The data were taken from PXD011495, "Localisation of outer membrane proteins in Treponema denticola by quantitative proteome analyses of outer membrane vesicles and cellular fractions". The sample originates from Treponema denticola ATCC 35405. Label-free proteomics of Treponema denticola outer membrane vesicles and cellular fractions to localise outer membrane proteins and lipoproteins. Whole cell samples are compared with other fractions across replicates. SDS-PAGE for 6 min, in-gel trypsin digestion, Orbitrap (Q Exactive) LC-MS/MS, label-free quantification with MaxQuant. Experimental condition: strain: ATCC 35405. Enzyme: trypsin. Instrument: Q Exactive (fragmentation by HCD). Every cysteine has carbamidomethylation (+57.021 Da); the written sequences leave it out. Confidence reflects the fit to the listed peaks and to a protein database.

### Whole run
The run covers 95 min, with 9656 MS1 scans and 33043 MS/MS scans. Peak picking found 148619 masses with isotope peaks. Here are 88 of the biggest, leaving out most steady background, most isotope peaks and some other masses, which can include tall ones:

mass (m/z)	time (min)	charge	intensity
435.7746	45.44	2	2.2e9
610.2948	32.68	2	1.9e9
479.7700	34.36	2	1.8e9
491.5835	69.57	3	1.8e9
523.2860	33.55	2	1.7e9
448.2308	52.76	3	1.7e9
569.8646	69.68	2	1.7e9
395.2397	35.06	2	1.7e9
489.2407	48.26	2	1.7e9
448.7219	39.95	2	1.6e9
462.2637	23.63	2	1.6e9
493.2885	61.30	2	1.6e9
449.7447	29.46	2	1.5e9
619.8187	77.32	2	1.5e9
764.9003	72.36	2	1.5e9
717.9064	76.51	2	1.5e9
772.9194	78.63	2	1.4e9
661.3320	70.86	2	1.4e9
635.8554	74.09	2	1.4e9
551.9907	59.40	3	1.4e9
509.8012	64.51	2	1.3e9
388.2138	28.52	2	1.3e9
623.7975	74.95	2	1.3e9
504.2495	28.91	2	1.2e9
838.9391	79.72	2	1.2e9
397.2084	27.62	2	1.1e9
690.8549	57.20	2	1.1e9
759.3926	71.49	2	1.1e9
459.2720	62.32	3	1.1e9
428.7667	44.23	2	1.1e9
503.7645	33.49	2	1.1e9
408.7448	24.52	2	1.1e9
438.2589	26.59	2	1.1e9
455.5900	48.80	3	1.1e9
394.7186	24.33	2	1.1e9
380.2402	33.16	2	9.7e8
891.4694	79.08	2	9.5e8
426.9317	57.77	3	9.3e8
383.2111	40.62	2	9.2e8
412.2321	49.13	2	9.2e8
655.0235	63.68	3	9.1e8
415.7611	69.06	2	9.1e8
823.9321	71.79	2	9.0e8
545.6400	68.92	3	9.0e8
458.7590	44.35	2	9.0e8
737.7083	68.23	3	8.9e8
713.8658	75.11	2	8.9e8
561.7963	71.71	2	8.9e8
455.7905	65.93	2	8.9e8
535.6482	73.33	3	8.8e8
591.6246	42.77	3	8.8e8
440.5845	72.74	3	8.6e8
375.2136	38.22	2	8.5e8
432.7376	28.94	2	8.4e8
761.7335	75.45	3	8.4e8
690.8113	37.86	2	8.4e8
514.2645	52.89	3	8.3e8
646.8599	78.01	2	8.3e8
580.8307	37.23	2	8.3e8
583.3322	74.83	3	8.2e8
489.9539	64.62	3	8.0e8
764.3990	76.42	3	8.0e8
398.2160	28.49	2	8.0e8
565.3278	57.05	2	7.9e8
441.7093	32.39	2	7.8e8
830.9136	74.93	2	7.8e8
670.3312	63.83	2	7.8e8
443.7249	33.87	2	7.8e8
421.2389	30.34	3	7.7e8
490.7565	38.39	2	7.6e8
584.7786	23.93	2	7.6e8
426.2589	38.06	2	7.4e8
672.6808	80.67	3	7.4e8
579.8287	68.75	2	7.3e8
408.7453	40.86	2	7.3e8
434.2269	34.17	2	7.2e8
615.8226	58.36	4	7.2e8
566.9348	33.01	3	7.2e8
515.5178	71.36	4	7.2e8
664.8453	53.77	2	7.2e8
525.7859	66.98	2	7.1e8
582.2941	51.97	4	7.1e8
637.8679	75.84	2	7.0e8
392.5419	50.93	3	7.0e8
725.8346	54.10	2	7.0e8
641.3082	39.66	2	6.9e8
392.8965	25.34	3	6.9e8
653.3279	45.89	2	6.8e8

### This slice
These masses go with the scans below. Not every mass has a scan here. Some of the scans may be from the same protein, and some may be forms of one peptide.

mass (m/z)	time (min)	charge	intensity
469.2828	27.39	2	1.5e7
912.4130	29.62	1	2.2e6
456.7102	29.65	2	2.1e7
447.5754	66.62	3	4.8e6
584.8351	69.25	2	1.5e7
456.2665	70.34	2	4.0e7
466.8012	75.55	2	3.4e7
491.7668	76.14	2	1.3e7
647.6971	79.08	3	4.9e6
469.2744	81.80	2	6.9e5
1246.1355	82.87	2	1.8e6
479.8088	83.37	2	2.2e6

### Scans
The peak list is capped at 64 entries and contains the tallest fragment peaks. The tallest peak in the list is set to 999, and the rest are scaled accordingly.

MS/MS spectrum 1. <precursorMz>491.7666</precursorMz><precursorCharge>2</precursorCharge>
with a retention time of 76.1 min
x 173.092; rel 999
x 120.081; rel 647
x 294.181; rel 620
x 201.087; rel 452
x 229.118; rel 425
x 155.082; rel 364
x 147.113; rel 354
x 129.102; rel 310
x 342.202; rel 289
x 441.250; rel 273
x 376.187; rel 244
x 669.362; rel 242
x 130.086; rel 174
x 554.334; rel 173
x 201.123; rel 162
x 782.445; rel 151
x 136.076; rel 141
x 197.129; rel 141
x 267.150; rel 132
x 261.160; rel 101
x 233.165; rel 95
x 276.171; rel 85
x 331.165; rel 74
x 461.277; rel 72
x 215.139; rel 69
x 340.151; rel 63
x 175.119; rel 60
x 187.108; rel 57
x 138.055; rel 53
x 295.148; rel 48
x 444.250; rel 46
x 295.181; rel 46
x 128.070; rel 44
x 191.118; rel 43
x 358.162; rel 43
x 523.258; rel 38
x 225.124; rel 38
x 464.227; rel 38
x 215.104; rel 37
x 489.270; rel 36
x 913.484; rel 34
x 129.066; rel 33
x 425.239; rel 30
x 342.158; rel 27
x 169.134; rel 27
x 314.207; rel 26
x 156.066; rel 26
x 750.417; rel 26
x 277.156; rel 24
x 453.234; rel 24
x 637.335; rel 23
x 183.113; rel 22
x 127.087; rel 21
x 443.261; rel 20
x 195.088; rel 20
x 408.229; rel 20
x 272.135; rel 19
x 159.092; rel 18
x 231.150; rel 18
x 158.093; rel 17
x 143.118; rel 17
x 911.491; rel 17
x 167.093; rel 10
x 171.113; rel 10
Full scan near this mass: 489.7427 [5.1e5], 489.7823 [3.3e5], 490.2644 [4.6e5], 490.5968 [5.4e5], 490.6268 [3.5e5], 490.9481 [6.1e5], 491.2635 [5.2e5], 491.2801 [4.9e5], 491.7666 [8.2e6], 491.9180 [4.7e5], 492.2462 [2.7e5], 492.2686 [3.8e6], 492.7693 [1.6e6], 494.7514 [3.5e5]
Interpretation: AEIDLFFK 99%
Protein: DNA-directed RNA polymerase subunit beta (rpoB, Q73JJ7)
Peak assignments: 147.113 -> y1, 294.181 -> y2, 441.250 -> y3, 554.334 -> y4, 669.362 -> y5, 782.445 -> y6, 911.491 -> y7, 201.087 -> b2, 129.102 -> y1-H2O, 130.086 -> y1-NH3, 276.171 -> y2-H2O, 277.156 -> y2-NH3, 173.092 -> a2, 201.123 -> internal ID-CO, 229.118 -> internal ID, 233.165 -> internal LF-CO, 261.160 -> internal LF, 340.151 -> internal EID-H2O, 342.202 -> internal IDL, 358.162 -> internal EID, 376.187 -> internal DLF, 408.229 -> internal LFF, 489.270 -> internal IDLF, 523.258 -> internal DLFF, 120.081 -> Imm-F

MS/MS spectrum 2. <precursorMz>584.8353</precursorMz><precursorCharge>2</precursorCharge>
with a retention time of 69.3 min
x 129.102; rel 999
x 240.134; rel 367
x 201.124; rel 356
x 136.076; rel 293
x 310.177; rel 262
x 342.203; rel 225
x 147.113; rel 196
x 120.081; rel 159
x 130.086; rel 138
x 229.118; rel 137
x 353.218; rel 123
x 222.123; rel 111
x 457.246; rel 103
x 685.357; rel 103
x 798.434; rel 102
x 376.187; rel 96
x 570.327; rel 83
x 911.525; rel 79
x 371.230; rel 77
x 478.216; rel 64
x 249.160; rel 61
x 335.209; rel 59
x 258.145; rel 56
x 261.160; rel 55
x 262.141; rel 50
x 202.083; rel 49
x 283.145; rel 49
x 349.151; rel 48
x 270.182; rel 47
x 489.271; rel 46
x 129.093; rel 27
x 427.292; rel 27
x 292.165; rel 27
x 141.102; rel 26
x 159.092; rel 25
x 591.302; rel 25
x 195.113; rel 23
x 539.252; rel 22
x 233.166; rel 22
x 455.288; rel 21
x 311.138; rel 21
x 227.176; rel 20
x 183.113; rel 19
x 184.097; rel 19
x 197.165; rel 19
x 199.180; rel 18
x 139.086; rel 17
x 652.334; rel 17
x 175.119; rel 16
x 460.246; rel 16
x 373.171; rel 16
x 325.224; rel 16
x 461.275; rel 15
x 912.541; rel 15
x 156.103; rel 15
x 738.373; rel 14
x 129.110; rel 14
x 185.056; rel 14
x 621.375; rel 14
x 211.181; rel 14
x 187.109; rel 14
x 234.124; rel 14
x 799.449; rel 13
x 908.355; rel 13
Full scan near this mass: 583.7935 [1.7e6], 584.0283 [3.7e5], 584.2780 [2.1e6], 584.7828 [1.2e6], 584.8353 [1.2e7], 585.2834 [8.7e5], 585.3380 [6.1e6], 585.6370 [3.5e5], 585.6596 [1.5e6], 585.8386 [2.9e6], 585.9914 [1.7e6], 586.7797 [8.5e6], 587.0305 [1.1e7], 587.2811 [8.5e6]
Interpretation: EKIIDLFYK 99%
Protein: DNA-directed RNA polymerase subunit beta (rpoB, Q73JJ7)
Peak assignments: 147.113 -> y1, 310.177 -> y2, 457.246 -> y3, 570.327 -> y4, 685.357 -> y5, 798.434 -> y6, 911.525 -> y7, 258.145 -> b2, 371.230 -> b3, 129.102 -> y1-H2O, 130.086 -> y1-NH3, 292.165 -> y2-H2O, 240.134 -> b2-H2O, 353.218 -> b3-H2O, 199.180 -> internal II-CO, 201.124 -> internal ID-CO, 227.176 -> internal II, 229.118 -> internal ID, 233.166 -> internal LF-CO, 261.160 -> internal LF, 283.145 -> internal FY-CO, 311.138 -> internal FY, 342.203 -> internal IID, 376.187 -> internal DLF, 455.288 -> internal IIDL, 489.271 -> internal IDLF, 539.252 -> internal DLFY, 120.081 -> Imm-F, 136.076 -> Imm-Y

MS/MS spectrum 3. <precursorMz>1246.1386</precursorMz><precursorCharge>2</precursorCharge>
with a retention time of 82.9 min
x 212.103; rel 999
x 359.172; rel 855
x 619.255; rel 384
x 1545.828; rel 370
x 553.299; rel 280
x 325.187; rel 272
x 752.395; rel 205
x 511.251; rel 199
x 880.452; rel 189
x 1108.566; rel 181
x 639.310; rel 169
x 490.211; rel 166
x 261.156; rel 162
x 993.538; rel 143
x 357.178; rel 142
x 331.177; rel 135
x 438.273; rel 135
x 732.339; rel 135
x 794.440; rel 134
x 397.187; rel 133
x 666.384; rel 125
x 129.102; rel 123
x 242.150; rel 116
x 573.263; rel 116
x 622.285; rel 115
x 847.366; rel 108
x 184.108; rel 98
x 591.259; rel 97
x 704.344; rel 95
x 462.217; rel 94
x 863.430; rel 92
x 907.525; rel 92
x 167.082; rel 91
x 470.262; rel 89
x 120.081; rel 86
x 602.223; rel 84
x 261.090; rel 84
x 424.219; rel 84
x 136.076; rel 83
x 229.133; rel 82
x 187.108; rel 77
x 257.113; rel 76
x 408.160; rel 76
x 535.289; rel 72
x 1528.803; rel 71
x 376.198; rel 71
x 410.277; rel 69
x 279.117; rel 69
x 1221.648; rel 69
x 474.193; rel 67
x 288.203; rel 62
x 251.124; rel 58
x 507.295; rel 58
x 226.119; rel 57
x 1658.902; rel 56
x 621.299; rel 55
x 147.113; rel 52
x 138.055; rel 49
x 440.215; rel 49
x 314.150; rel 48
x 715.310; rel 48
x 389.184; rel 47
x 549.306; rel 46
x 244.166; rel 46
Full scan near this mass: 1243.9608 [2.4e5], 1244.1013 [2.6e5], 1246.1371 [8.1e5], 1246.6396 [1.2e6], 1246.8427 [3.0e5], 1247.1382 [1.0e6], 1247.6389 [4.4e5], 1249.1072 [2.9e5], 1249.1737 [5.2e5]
Interpretation: DVPNFMELPNLIDIQIQSYNK 99%
Protein: DNA-directed RNA polymerase subunit beta (rpoB, Q73JJ7)
Peak assignments: 147.113 -> y1, 261.156 -> y2, 424.219 -> y3, 511.251 -> y4, 639.310 -> y5, 752.395 -> y6, 880.452 -> y7, 993.538 -> y8, 1108.566 -> y9, 1221.648 -> y10, 1545.828 -> y13, 1658.902 -> y14, 573.263 -> b5, 129.102 -> y1-H2O, 621.299 -> y5-H2O, 622.285 -> y5-NH3, 863.430 -> y7-NH3, 1528.803 -> y13-NH3, 187.108 -> a2, 325.187 -> internal LPN, 357.178 -> internal DIQ, 359.172 -> internal PNF, 408.160 -> internal FME, 438.273 -> internal LPNL, 470.262 -> internal IDIQ, 490.211 -> internal PNFM, 553.299 -> internal PNLID, 619.255 -> internal PNFME, 666.384 -> internal PNLIDI, 732.339 -> internal PNFMEL, 120.081 -> Imm-F, 136.076 -> Imm-Y

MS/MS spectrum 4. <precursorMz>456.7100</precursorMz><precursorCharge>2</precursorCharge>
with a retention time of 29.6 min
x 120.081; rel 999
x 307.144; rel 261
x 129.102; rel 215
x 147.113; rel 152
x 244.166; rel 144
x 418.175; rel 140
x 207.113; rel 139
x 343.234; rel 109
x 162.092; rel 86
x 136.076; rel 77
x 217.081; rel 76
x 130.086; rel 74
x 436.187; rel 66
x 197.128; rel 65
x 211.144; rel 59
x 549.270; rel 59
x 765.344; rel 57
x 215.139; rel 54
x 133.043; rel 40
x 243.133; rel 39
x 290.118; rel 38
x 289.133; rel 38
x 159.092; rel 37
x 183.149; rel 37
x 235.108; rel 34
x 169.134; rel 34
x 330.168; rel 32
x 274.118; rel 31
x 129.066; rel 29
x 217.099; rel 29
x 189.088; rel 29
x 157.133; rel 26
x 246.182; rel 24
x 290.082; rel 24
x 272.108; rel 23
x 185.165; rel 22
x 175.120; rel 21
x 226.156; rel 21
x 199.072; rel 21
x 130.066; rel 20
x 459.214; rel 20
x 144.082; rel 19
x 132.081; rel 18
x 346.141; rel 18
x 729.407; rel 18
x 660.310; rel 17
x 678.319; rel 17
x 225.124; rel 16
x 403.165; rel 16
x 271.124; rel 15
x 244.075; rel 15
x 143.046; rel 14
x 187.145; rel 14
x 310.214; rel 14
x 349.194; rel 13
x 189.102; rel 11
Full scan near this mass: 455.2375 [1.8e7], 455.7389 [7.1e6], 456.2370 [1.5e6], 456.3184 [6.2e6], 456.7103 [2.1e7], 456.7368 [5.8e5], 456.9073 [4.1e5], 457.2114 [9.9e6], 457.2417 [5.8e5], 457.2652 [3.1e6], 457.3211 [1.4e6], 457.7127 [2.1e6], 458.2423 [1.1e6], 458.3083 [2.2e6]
Interpretation: FSEIECK 99%
Protein: DNA-directed RNA polymerase subunit beta (rpoB, Q73JJ7)
Peak assignments: 147.113 -> y1, 307.144 -> y2, 436.187 -> y3, 549.270 -> y4, 678.319 -> y5, 765.344 -> y6, 235.108 -> b2, 129.102 -> y1-H2O, 130.086 -> y1-NH3, 289.133 -> y2-H2O, 290.118 -> y2-NH3, 418.175 -> y3-H2O, 217.099 -> b2-H2O, 346.141 -> b3-H2O, 207.113 -> a2, 189.088 -> internal SE-CO, 199.072 -> internal SE-H2O, 215.139 -> internal EI-CO, 217.081 -> internal SE, 225.124 -> internal EI-H2O, 243.133 -> internal EI, 290.082 -> internal EC, 330.168 -> internal SEI, 403.165 -> internal IEC, 120.081 -> Imm-F, 133.043 -> Imm-C(cam)

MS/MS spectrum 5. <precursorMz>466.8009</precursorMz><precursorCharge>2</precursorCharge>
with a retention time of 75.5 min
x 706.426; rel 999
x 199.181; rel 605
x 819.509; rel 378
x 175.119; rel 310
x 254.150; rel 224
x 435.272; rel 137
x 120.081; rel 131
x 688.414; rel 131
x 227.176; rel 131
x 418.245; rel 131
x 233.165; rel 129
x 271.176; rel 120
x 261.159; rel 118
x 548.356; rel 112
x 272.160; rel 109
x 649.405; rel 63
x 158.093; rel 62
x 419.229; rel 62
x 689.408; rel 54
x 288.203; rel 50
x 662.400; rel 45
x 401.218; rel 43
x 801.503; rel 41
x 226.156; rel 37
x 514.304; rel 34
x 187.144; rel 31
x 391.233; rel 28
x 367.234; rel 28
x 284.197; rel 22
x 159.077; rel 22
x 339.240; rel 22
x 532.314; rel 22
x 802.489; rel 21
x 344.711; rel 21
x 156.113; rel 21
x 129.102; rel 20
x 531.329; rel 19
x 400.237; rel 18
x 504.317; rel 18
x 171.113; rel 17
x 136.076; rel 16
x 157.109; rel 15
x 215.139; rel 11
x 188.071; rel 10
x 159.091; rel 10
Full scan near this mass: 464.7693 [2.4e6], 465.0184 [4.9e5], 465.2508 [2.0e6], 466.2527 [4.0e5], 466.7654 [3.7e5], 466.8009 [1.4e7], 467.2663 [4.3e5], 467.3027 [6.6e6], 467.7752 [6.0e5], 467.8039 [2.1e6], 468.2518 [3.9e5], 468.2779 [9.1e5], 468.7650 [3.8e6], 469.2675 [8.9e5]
Interpretation: ILGTIFLR 99%
Protein: DNA-directed RNA polymerase subunit beta (rpoB, Q73JJ7)
Peak assignments: 175.119 -> y1, 288.203 -> y2, 435.272 -> y3, 548.356 -> y4, 649.405 -> y5, 706.426 -> y6, 819.509 -> y7, 227.176 -> b2, 284.197 -> b3, 157.109 -> y1-H2O, 158.093 -> y1-NH3, 271.176 -> y2-NH3, 418.245 -> y3-NH3, 531.329 -> y4-NH3, 688.414 -> y6-H2O, 344.711 -> y6-H2O++, 801.503 -> y7-H2O, 802.489 -> y7-NH3, 367.234 -> b4-H2O, 199.181 -> a2, 159.077 -> internal GT, 171.113 -> internal LG, 187.144 -> internal TI-CO, 215.139 -> internal TI, 233.165 -> internal IF-CO, 254.150 -> internal LGT-H2O, 261.159 -> internal IF, 272.160 -> internal LGT, 419.229 -> internal GTIF, 120.081 -> Imm-F

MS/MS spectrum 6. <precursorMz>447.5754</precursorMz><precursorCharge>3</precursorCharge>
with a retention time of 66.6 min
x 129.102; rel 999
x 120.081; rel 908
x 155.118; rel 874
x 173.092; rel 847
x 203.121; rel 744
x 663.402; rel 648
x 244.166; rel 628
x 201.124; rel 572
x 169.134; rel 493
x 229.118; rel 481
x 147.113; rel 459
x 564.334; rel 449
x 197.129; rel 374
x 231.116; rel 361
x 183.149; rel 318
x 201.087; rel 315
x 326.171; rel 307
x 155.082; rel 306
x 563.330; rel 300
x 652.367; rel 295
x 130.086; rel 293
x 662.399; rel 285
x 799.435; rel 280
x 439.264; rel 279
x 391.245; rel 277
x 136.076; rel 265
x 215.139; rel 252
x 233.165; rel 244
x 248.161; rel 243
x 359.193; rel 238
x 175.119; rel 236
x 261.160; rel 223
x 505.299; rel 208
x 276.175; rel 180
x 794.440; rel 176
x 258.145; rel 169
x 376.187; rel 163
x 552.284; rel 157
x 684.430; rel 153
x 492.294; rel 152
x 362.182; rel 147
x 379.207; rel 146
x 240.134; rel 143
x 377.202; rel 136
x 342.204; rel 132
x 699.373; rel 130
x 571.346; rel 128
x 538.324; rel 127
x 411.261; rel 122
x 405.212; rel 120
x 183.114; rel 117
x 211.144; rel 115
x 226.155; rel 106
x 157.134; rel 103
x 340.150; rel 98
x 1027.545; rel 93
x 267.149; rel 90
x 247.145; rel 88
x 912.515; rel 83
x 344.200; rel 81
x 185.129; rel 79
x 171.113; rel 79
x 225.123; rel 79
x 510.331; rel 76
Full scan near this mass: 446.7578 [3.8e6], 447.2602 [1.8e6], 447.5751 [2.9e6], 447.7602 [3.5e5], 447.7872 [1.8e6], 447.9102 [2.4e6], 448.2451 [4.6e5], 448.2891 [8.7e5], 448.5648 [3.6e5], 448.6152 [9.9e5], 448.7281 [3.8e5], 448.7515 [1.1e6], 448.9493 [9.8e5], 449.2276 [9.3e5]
Relative to scan 1, this peptide measures about 358.19 Da heavier. Recurring here: that scan's b2 and y1. Moved by the same mass: scan 1's y2 to 652.367 (y5 here), y3 to 799.435 (y6 here), y4 to 912.515 (y7 here), y5 to 1027.545 (y8 here).
Interpretation: AEIDLFFKETK 99%
Protein: DNA-directed RNA polymerase subunit beta (rpoB, Q73JJ7)
Peak assignments: 147.113 -> y1, 248.161 -> y2, 377.202 -> y3, 505.299 -> y4, 652.367 -> y5, 799.435 -> y6, 912.515 -> y7, 1027.545 -> y8, 201.087 -> b2, 129.102 -> y1-H2O, 130.086 -> y1-NH3, 359.193 -> y3-H2O, 173.092 -> a2, 342.204 -> internal IDL, 376.187 -> internal DLF, 405.212 -> internal FKE, 552.284 -> internal FFKE, 120.081 -> Imm-F
Another precursor seems to contribute: VMVAIFGR/2 at m/z 446.76, with 175.119 -> y1, 231.116 -> b2, 379.207 -> y3, 492.294 -> y4, 563.330 -> y5, 662.399 -> y6

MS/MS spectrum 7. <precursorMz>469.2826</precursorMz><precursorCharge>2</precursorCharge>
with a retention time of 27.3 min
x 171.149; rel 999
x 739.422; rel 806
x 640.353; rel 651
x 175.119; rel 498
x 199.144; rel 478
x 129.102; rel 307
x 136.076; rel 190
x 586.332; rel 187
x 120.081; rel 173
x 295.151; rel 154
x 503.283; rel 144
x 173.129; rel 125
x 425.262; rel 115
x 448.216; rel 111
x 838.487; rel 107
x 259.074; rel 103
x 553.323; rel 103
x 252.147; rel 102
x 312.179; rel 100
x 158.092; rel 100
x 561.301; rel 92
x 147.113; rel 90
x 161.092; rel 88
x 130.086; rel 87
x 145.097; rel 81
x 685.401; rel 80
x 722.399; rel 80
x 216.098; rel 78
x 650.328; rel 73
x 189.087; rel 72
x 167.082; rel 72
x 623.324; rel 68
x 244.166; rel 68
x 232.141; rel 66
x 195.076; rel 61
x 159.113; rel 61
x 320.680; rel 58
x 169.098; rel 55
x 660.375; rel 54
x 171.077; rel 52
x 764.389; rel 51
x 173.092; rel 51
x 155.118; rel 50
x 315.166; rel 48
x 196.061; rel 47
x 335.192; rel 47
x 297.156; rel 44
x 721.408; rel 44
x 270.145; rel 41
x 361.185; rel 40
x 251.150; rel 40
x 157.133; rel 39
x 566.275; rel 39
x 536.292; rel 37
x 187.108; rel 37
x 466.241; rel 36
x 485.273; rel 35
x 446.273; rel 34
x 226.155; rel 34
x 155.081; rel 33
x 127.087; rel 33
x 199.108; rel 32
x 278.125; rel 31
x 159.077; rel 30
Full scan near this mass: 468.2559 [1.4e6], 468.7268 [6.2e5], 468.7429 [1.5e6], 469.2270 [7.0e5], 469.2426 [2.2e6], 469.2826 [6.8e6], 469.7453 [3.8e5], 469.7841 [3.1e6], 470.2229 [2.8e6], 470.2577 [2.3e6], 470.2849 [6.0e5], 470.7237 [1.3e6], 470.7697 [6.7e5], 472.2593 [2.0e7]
Interpretation: VVVSQIHR 99%
Protein: DNA-directed RNA polymerase subunit beta (rpoB, Q73JJ7)
Peak assignments: 175.119 -> y1, 312.179 -> y2, 425.262 -> y3, 553.323 -> y4, 640.353 -> y5, 320.680 -> y5++, 739.422 -> y6, 838.487 -> y7, 199.144 -> b2, 158.092 -> y1-NH3, 295.151 -> y2-NH3, 536.292 -> y4-NH3, 623.324 -> y5-NH3, 721.408 -> y6-H2O, 722.399 -> y6-NH3, 171.149 -> a2, 159.113 -> internal VS-CO, 169.098 -> internal VS-H2O, 187.108 -> internal VS, 216.098 -> internal SQ, 251.150 -> internal IH, 297.156 -> internal VSQ-H2O, 315.166 -> internal VSQ, 466.241 -> internal SQIH

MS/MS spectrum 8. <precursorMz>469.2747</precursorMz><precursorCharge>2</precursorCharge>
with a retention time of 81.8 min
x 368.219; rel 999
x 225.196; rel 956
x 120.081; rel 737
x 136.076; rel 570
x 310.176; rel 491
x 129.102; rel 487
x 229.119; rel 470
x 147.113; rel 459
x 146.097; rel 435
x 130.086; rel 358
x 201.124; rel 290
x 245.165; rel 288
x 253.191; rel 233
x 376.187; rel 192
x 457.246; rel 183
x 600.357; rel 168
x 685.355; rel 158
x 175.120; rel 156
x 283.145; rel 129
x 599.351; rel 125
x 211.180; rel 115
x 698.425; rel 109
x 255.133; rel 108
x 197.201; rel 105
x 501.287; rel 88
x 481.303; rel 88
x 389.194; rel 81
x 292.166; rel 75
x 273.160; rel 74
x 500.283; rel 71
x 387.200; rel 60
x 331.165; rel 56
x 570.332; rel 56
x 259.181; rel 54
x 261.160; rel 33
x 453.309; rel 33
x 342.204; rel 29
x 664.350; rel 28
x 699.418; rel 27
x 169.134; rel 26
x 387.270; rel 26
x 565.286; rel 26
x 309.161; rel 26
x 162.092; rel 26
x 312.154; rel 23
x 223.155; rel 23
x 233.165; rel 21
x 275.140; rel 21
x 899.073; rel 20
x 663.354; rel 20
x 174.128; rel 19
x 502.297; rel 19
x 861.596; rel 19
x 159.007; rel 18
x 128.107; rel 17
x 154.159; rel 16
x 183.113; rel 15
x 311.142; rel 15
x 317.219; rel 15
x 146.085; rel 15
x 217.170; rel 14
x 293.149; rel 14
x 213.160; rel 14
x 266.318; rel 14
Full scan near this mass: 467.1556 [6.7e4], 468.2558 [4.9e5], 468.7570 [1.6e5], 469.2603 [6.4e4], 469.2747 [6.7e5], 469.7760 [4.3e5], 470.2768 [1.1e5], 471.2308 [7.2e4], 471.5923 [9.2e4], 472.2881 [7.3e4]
Compared with scan 2, the neutral mass is about 231.12 Da lighter. Recurring here: that scan's y1, y2, y3, y4 and y5.
Interpretation: (+26.02)-IIDLFYK 90%
Protein: DNA-directed RNA polymerase subunit beta (rpoB, Q73JJ7)
Peak assignments: 147.113 -> y1, 310.176 -> y2, 457.246 -> y3, 570.332 -> y4, 685.355 -> y5, 253.191 -> b2, 368.219 -> b3, 481.303 -> b4, 129.102 -> y1-H2O, 130.086 -> y1-NH3, 292.166 -> y2-H2O, 293.149 -> y2-NH3, 225.196 -> a2, 453.309 -> a4, 201.124 -> internal ID-CO, 229.119 -> internal ID, 233.165 -> internal LF-CO, 261.160 -> internal LF, 283.145 -> internal FY-CO, 311.142 -> internal FY, 342.204 -> internal IDL, 376.187 -> internal DLF, 120.081 -> Imm-F, 136.076 -> Imm-Y

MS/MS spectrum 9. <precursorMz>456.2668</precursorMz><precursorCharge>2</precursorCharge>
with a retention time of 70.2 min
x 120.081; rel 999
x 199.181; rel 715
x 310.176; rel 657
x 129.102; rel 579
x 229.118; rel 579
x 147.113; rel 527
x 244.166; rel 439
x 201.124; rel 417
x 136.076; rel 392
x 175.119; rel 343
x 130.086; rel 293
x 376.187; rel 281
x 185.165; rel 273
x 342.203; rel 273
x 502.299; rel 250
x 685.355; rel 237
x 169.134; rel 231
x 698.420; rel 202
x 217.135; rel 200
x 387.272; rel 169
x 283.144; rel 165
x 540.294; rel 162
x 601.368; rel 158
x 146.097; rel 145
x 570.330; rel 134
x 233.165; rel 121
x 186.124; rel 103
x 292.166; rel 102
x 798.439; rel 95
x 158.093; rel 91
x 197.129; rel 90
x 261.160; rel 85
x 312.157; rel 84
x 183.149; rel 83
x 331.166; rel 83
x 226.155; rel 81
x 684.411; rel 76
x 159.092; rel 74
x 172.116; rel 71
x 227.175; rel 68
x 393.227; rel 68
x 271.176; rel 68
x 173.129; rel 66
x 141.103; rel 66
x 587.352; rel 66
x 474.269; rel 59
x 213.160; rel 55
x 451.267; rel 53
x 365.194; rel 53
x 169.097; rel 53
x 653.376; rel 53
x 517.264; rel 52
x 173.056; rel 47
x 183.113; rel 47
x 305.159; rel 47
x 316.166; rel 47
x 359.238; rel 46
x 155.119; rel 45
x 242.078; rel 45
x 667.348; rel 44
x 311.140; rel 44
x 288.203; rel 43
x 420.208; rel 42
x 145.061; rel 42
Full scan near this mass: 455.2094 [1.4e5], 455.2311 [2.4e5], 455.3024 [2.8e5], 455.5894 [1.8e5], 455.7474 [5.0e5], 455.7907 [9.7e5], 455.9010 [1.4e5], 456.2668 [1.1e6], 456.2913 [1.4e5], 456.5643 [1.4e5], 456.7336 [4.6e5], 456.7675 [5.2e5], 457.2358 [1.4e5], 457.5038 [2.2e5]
Compared with scan 8, the neutral mass is about 26.02 Da lighter. Recurring here: scan 8's y1, y2, y4 and y5. Shifted by that mass: that scan's b2 to 227.175, b3 to 342.203.
Interpretation: IIDLFYK 95%
Protein: DNA-directed RNA polymerase subunit beta (rpoB, Q73JJ7)
Peak assignments: 147.113 -> y1, 310.176 -> y2, 570.330 -> y4, 685.355 -> y5, 798.439 -> y6, 227.175 -> b2, 342.203 -> b3, 129.102 -> y1-H2O, 130.086 -> y1-NH3, 292.166 -> y2-H2O, 667.348 -> y5-H2O, 199.181 -> a2, 376.187 -> internal DLF, 120.081 -> Imm-F, 136.076 -> Imm-Y

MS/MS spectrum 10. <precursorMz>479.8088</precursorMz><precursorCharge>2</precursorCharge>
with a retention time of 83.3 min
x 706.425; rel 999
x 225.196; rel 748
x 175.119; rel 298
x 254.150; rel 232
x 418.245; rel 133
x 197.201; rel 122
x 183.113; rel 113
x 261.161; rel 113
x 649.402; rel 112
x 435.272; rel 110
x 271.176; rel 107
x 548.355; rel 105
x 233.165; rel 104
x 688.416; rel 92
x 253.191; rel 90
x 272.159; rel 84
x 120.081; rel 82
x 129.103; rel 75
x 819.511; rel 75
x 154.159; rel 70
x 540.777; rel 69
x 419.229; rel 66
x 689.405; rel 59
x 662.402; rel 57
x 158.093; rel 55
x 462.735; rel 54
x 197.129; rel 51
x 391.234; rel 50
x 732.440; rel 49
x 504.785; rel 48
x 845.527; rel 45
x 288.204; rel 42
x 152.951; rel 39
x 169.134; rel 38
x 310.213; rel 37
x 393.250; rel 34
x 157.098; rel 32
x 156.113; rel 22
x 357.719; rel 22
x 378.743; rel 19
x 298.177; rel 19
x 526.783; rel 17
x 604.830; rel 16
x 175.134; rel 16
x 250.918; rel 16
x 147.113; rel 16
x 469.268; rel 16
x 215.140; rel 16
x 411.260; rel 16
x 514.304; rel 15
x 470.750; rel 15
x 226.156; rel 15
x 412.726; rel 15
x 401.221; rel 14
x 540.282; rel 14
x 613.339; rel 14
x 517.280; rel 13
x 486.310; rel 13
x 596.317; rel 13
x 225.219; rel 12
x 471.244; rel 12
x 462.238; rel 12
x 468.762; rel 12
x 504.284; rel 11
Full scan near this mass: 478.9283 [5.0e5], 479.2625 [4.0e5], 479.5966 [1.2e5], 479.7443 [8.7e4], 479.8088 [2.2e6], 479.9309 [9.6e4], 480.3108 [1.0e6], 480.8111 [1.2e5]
Relative to scan 5, this peptide measures about 26.02 Da heavier. Recurring here: that scan's y1, y2, y3, y4, y5, y6 and y7. Moved by the same mass: that scan's b2 to 253.191, b3 to 310.213.
Interpretation: (+26.02)-ILGTIFLR 85%
Protein: DNA-directed RNA polymerase subunit beta (rpoB, Q73JJ7)
Peak assignments: 175.119 -> y1, 288.204 -> y2, 435.272 -> y3, 548.355 -> y4, 649.402 -> y5, 706.425 -> y6, 819.511 -> y7, 253.191 -> b2, 310.213 -> b3, 411.260 -> b4, 158.093 -> y1-NH3, 271.176 -> y2-NH3, 418.245 -> y3-NH3, 688.416 -> y6-H2O, 689.405 -> y6-NH3, 393.250 -> b4-H2O, 225.196 -> a2, 197.129 -> internal TI-H2O, 215.140 -> internal TI, 233.165 -> internal IF-CO, 254.150 -> internal LGT-H2O, 261.161 -> internal IF, 272.159 -> internal LGT, 419.229 -> internal GTIF, 120.081 -> Imm-F

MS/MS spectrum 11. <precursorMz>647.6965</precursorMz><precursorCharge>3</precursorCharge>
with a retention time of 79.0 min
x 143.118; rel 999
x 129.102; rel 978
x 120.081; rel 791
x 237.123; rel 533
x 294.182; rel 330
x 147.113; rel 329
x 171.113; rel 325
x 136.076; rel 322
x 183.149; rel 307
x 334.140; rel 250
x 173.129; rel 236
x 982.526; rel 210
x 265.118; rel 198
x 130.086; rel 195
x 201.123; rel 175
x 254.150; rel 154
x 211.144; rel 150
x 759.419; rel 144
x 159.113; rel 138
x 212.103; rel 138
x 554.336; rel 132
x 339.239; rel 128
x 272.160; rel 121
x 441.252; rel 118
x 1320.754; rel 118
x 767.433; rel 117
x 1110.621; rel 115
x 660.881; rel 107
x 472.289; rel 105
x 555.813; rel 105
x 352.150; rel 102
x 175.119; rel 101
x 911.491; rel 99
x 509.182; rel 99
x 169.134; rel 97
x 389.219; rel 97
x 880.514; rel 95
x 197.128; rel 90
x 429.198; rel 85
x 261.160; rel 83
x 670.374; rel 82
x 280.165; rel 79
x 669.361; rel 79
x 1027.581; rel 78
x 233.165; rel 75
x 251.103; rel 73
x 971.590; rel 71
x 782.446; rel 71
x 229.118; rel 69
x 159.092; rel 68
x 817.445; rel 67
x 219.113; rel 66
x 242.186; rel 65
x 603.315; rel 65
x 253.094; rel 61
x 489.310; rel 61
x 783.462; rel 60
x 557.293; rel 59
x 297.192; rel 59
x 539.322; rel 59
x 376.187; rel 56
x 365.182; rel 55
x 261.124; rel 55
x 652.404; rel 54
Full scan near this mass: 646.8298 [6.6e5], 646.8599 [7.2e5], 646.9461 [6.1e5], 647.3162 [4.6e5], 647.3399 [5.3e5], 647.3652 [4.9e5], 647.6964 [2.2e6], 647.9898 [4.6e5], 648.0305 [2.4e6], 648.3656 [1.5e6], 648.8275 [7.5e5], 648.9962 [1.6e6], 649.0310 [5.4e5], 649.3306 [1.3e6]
Compared with scan 1, this peptide measures about 958.55 Da heavier. Recurring here: scan 1's y1, y2, y3, y4, y5, y6 and y7.
Interpretation: GLTYSVPLKAEIDLFFK 99%
Protein: DNA-directed RNA polymerase subunit beta (rpoB, Q73JJ7)
Peak assignments: 147.113 -> y1, 294.182 -> y2, 441.252 -> y3, 554.336 -> y4, 669.361 -> y5, 782.446 -> y6, 911.491 -> y7, 982.526 -> y8, 1110.621 -> y9, 555.813 -> y9++, 1320.754 -> y11, 660.881 -> y11++, 171.113 -> b2, 272.160 -> b3, 129.102 -> y1-H2O, 130.086 -> y1-NH3, 254.150 -> b3-H2O, 603.315 -> b6-H2O, 143.118 -> a2, 169.134 -> internal VP-CO, 183.149 -> internal PL-CO, 197.128 -> internal VP, 201.123 -> internal ID-CO, 211.144 -> internal PL, 229.118 -> internal ID, 233.165 -> internal LF-CO, 237.123 -> internal TY-CO, 242.186 -> internal LK, 251.103 -> internal YS, 261.160 -> internal LF, 265.118 -> internal TY, 334.140 -> internal TYS-H2O, 339.239 -> internal PLK, 352.150 -> internal TYS, 376.187 -> internal DLF, 429.198 -> internal AEID, 539.322 -> internal PLKAE, 652.404 -> internal PLKAEI, 120.081 -> Imm-F, 136.076 -> Imm-Y

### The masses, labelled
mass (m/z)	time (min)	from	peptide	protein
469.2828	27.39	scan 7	VVVSQIHR	rpoB
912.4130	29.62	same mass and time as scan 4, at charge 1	FSEIECK	rpoB
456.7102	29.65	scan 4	FSEIECK	rpoB
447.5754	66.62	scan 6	AEIDLFFKETK	rpoB
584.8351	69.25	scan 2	EKIIDLFYK	rpoB
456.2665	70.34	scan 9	IIDLFYK	rpoB
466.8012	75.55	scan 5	ILGTIFLR	rpoB
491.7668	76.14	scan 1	AEIDLFFK	rpoB
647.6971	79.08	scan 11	GLTYSVPLKAEIDLFFK	rpoB
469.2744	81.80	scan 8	(+26.02)-IIDLFYK	rpoB
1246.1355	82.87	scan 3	DVPNFMELPNLIDIQIQSYNK	rpoB
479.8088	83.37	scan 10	(+26.02)-ILGTIFLR	rpoB

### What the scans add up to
- Scans 1, 2, 3, 4, 5, 6, 7, 8, 9, 10 and 11: 9 peptides of DNA-directed RNA polymerase subunit beta (rpoB, Q73JJ7). These scans cover residues 16-36, 85-91, 94-113, 142-149, 195-202 and 210-218 of its 1167 residues.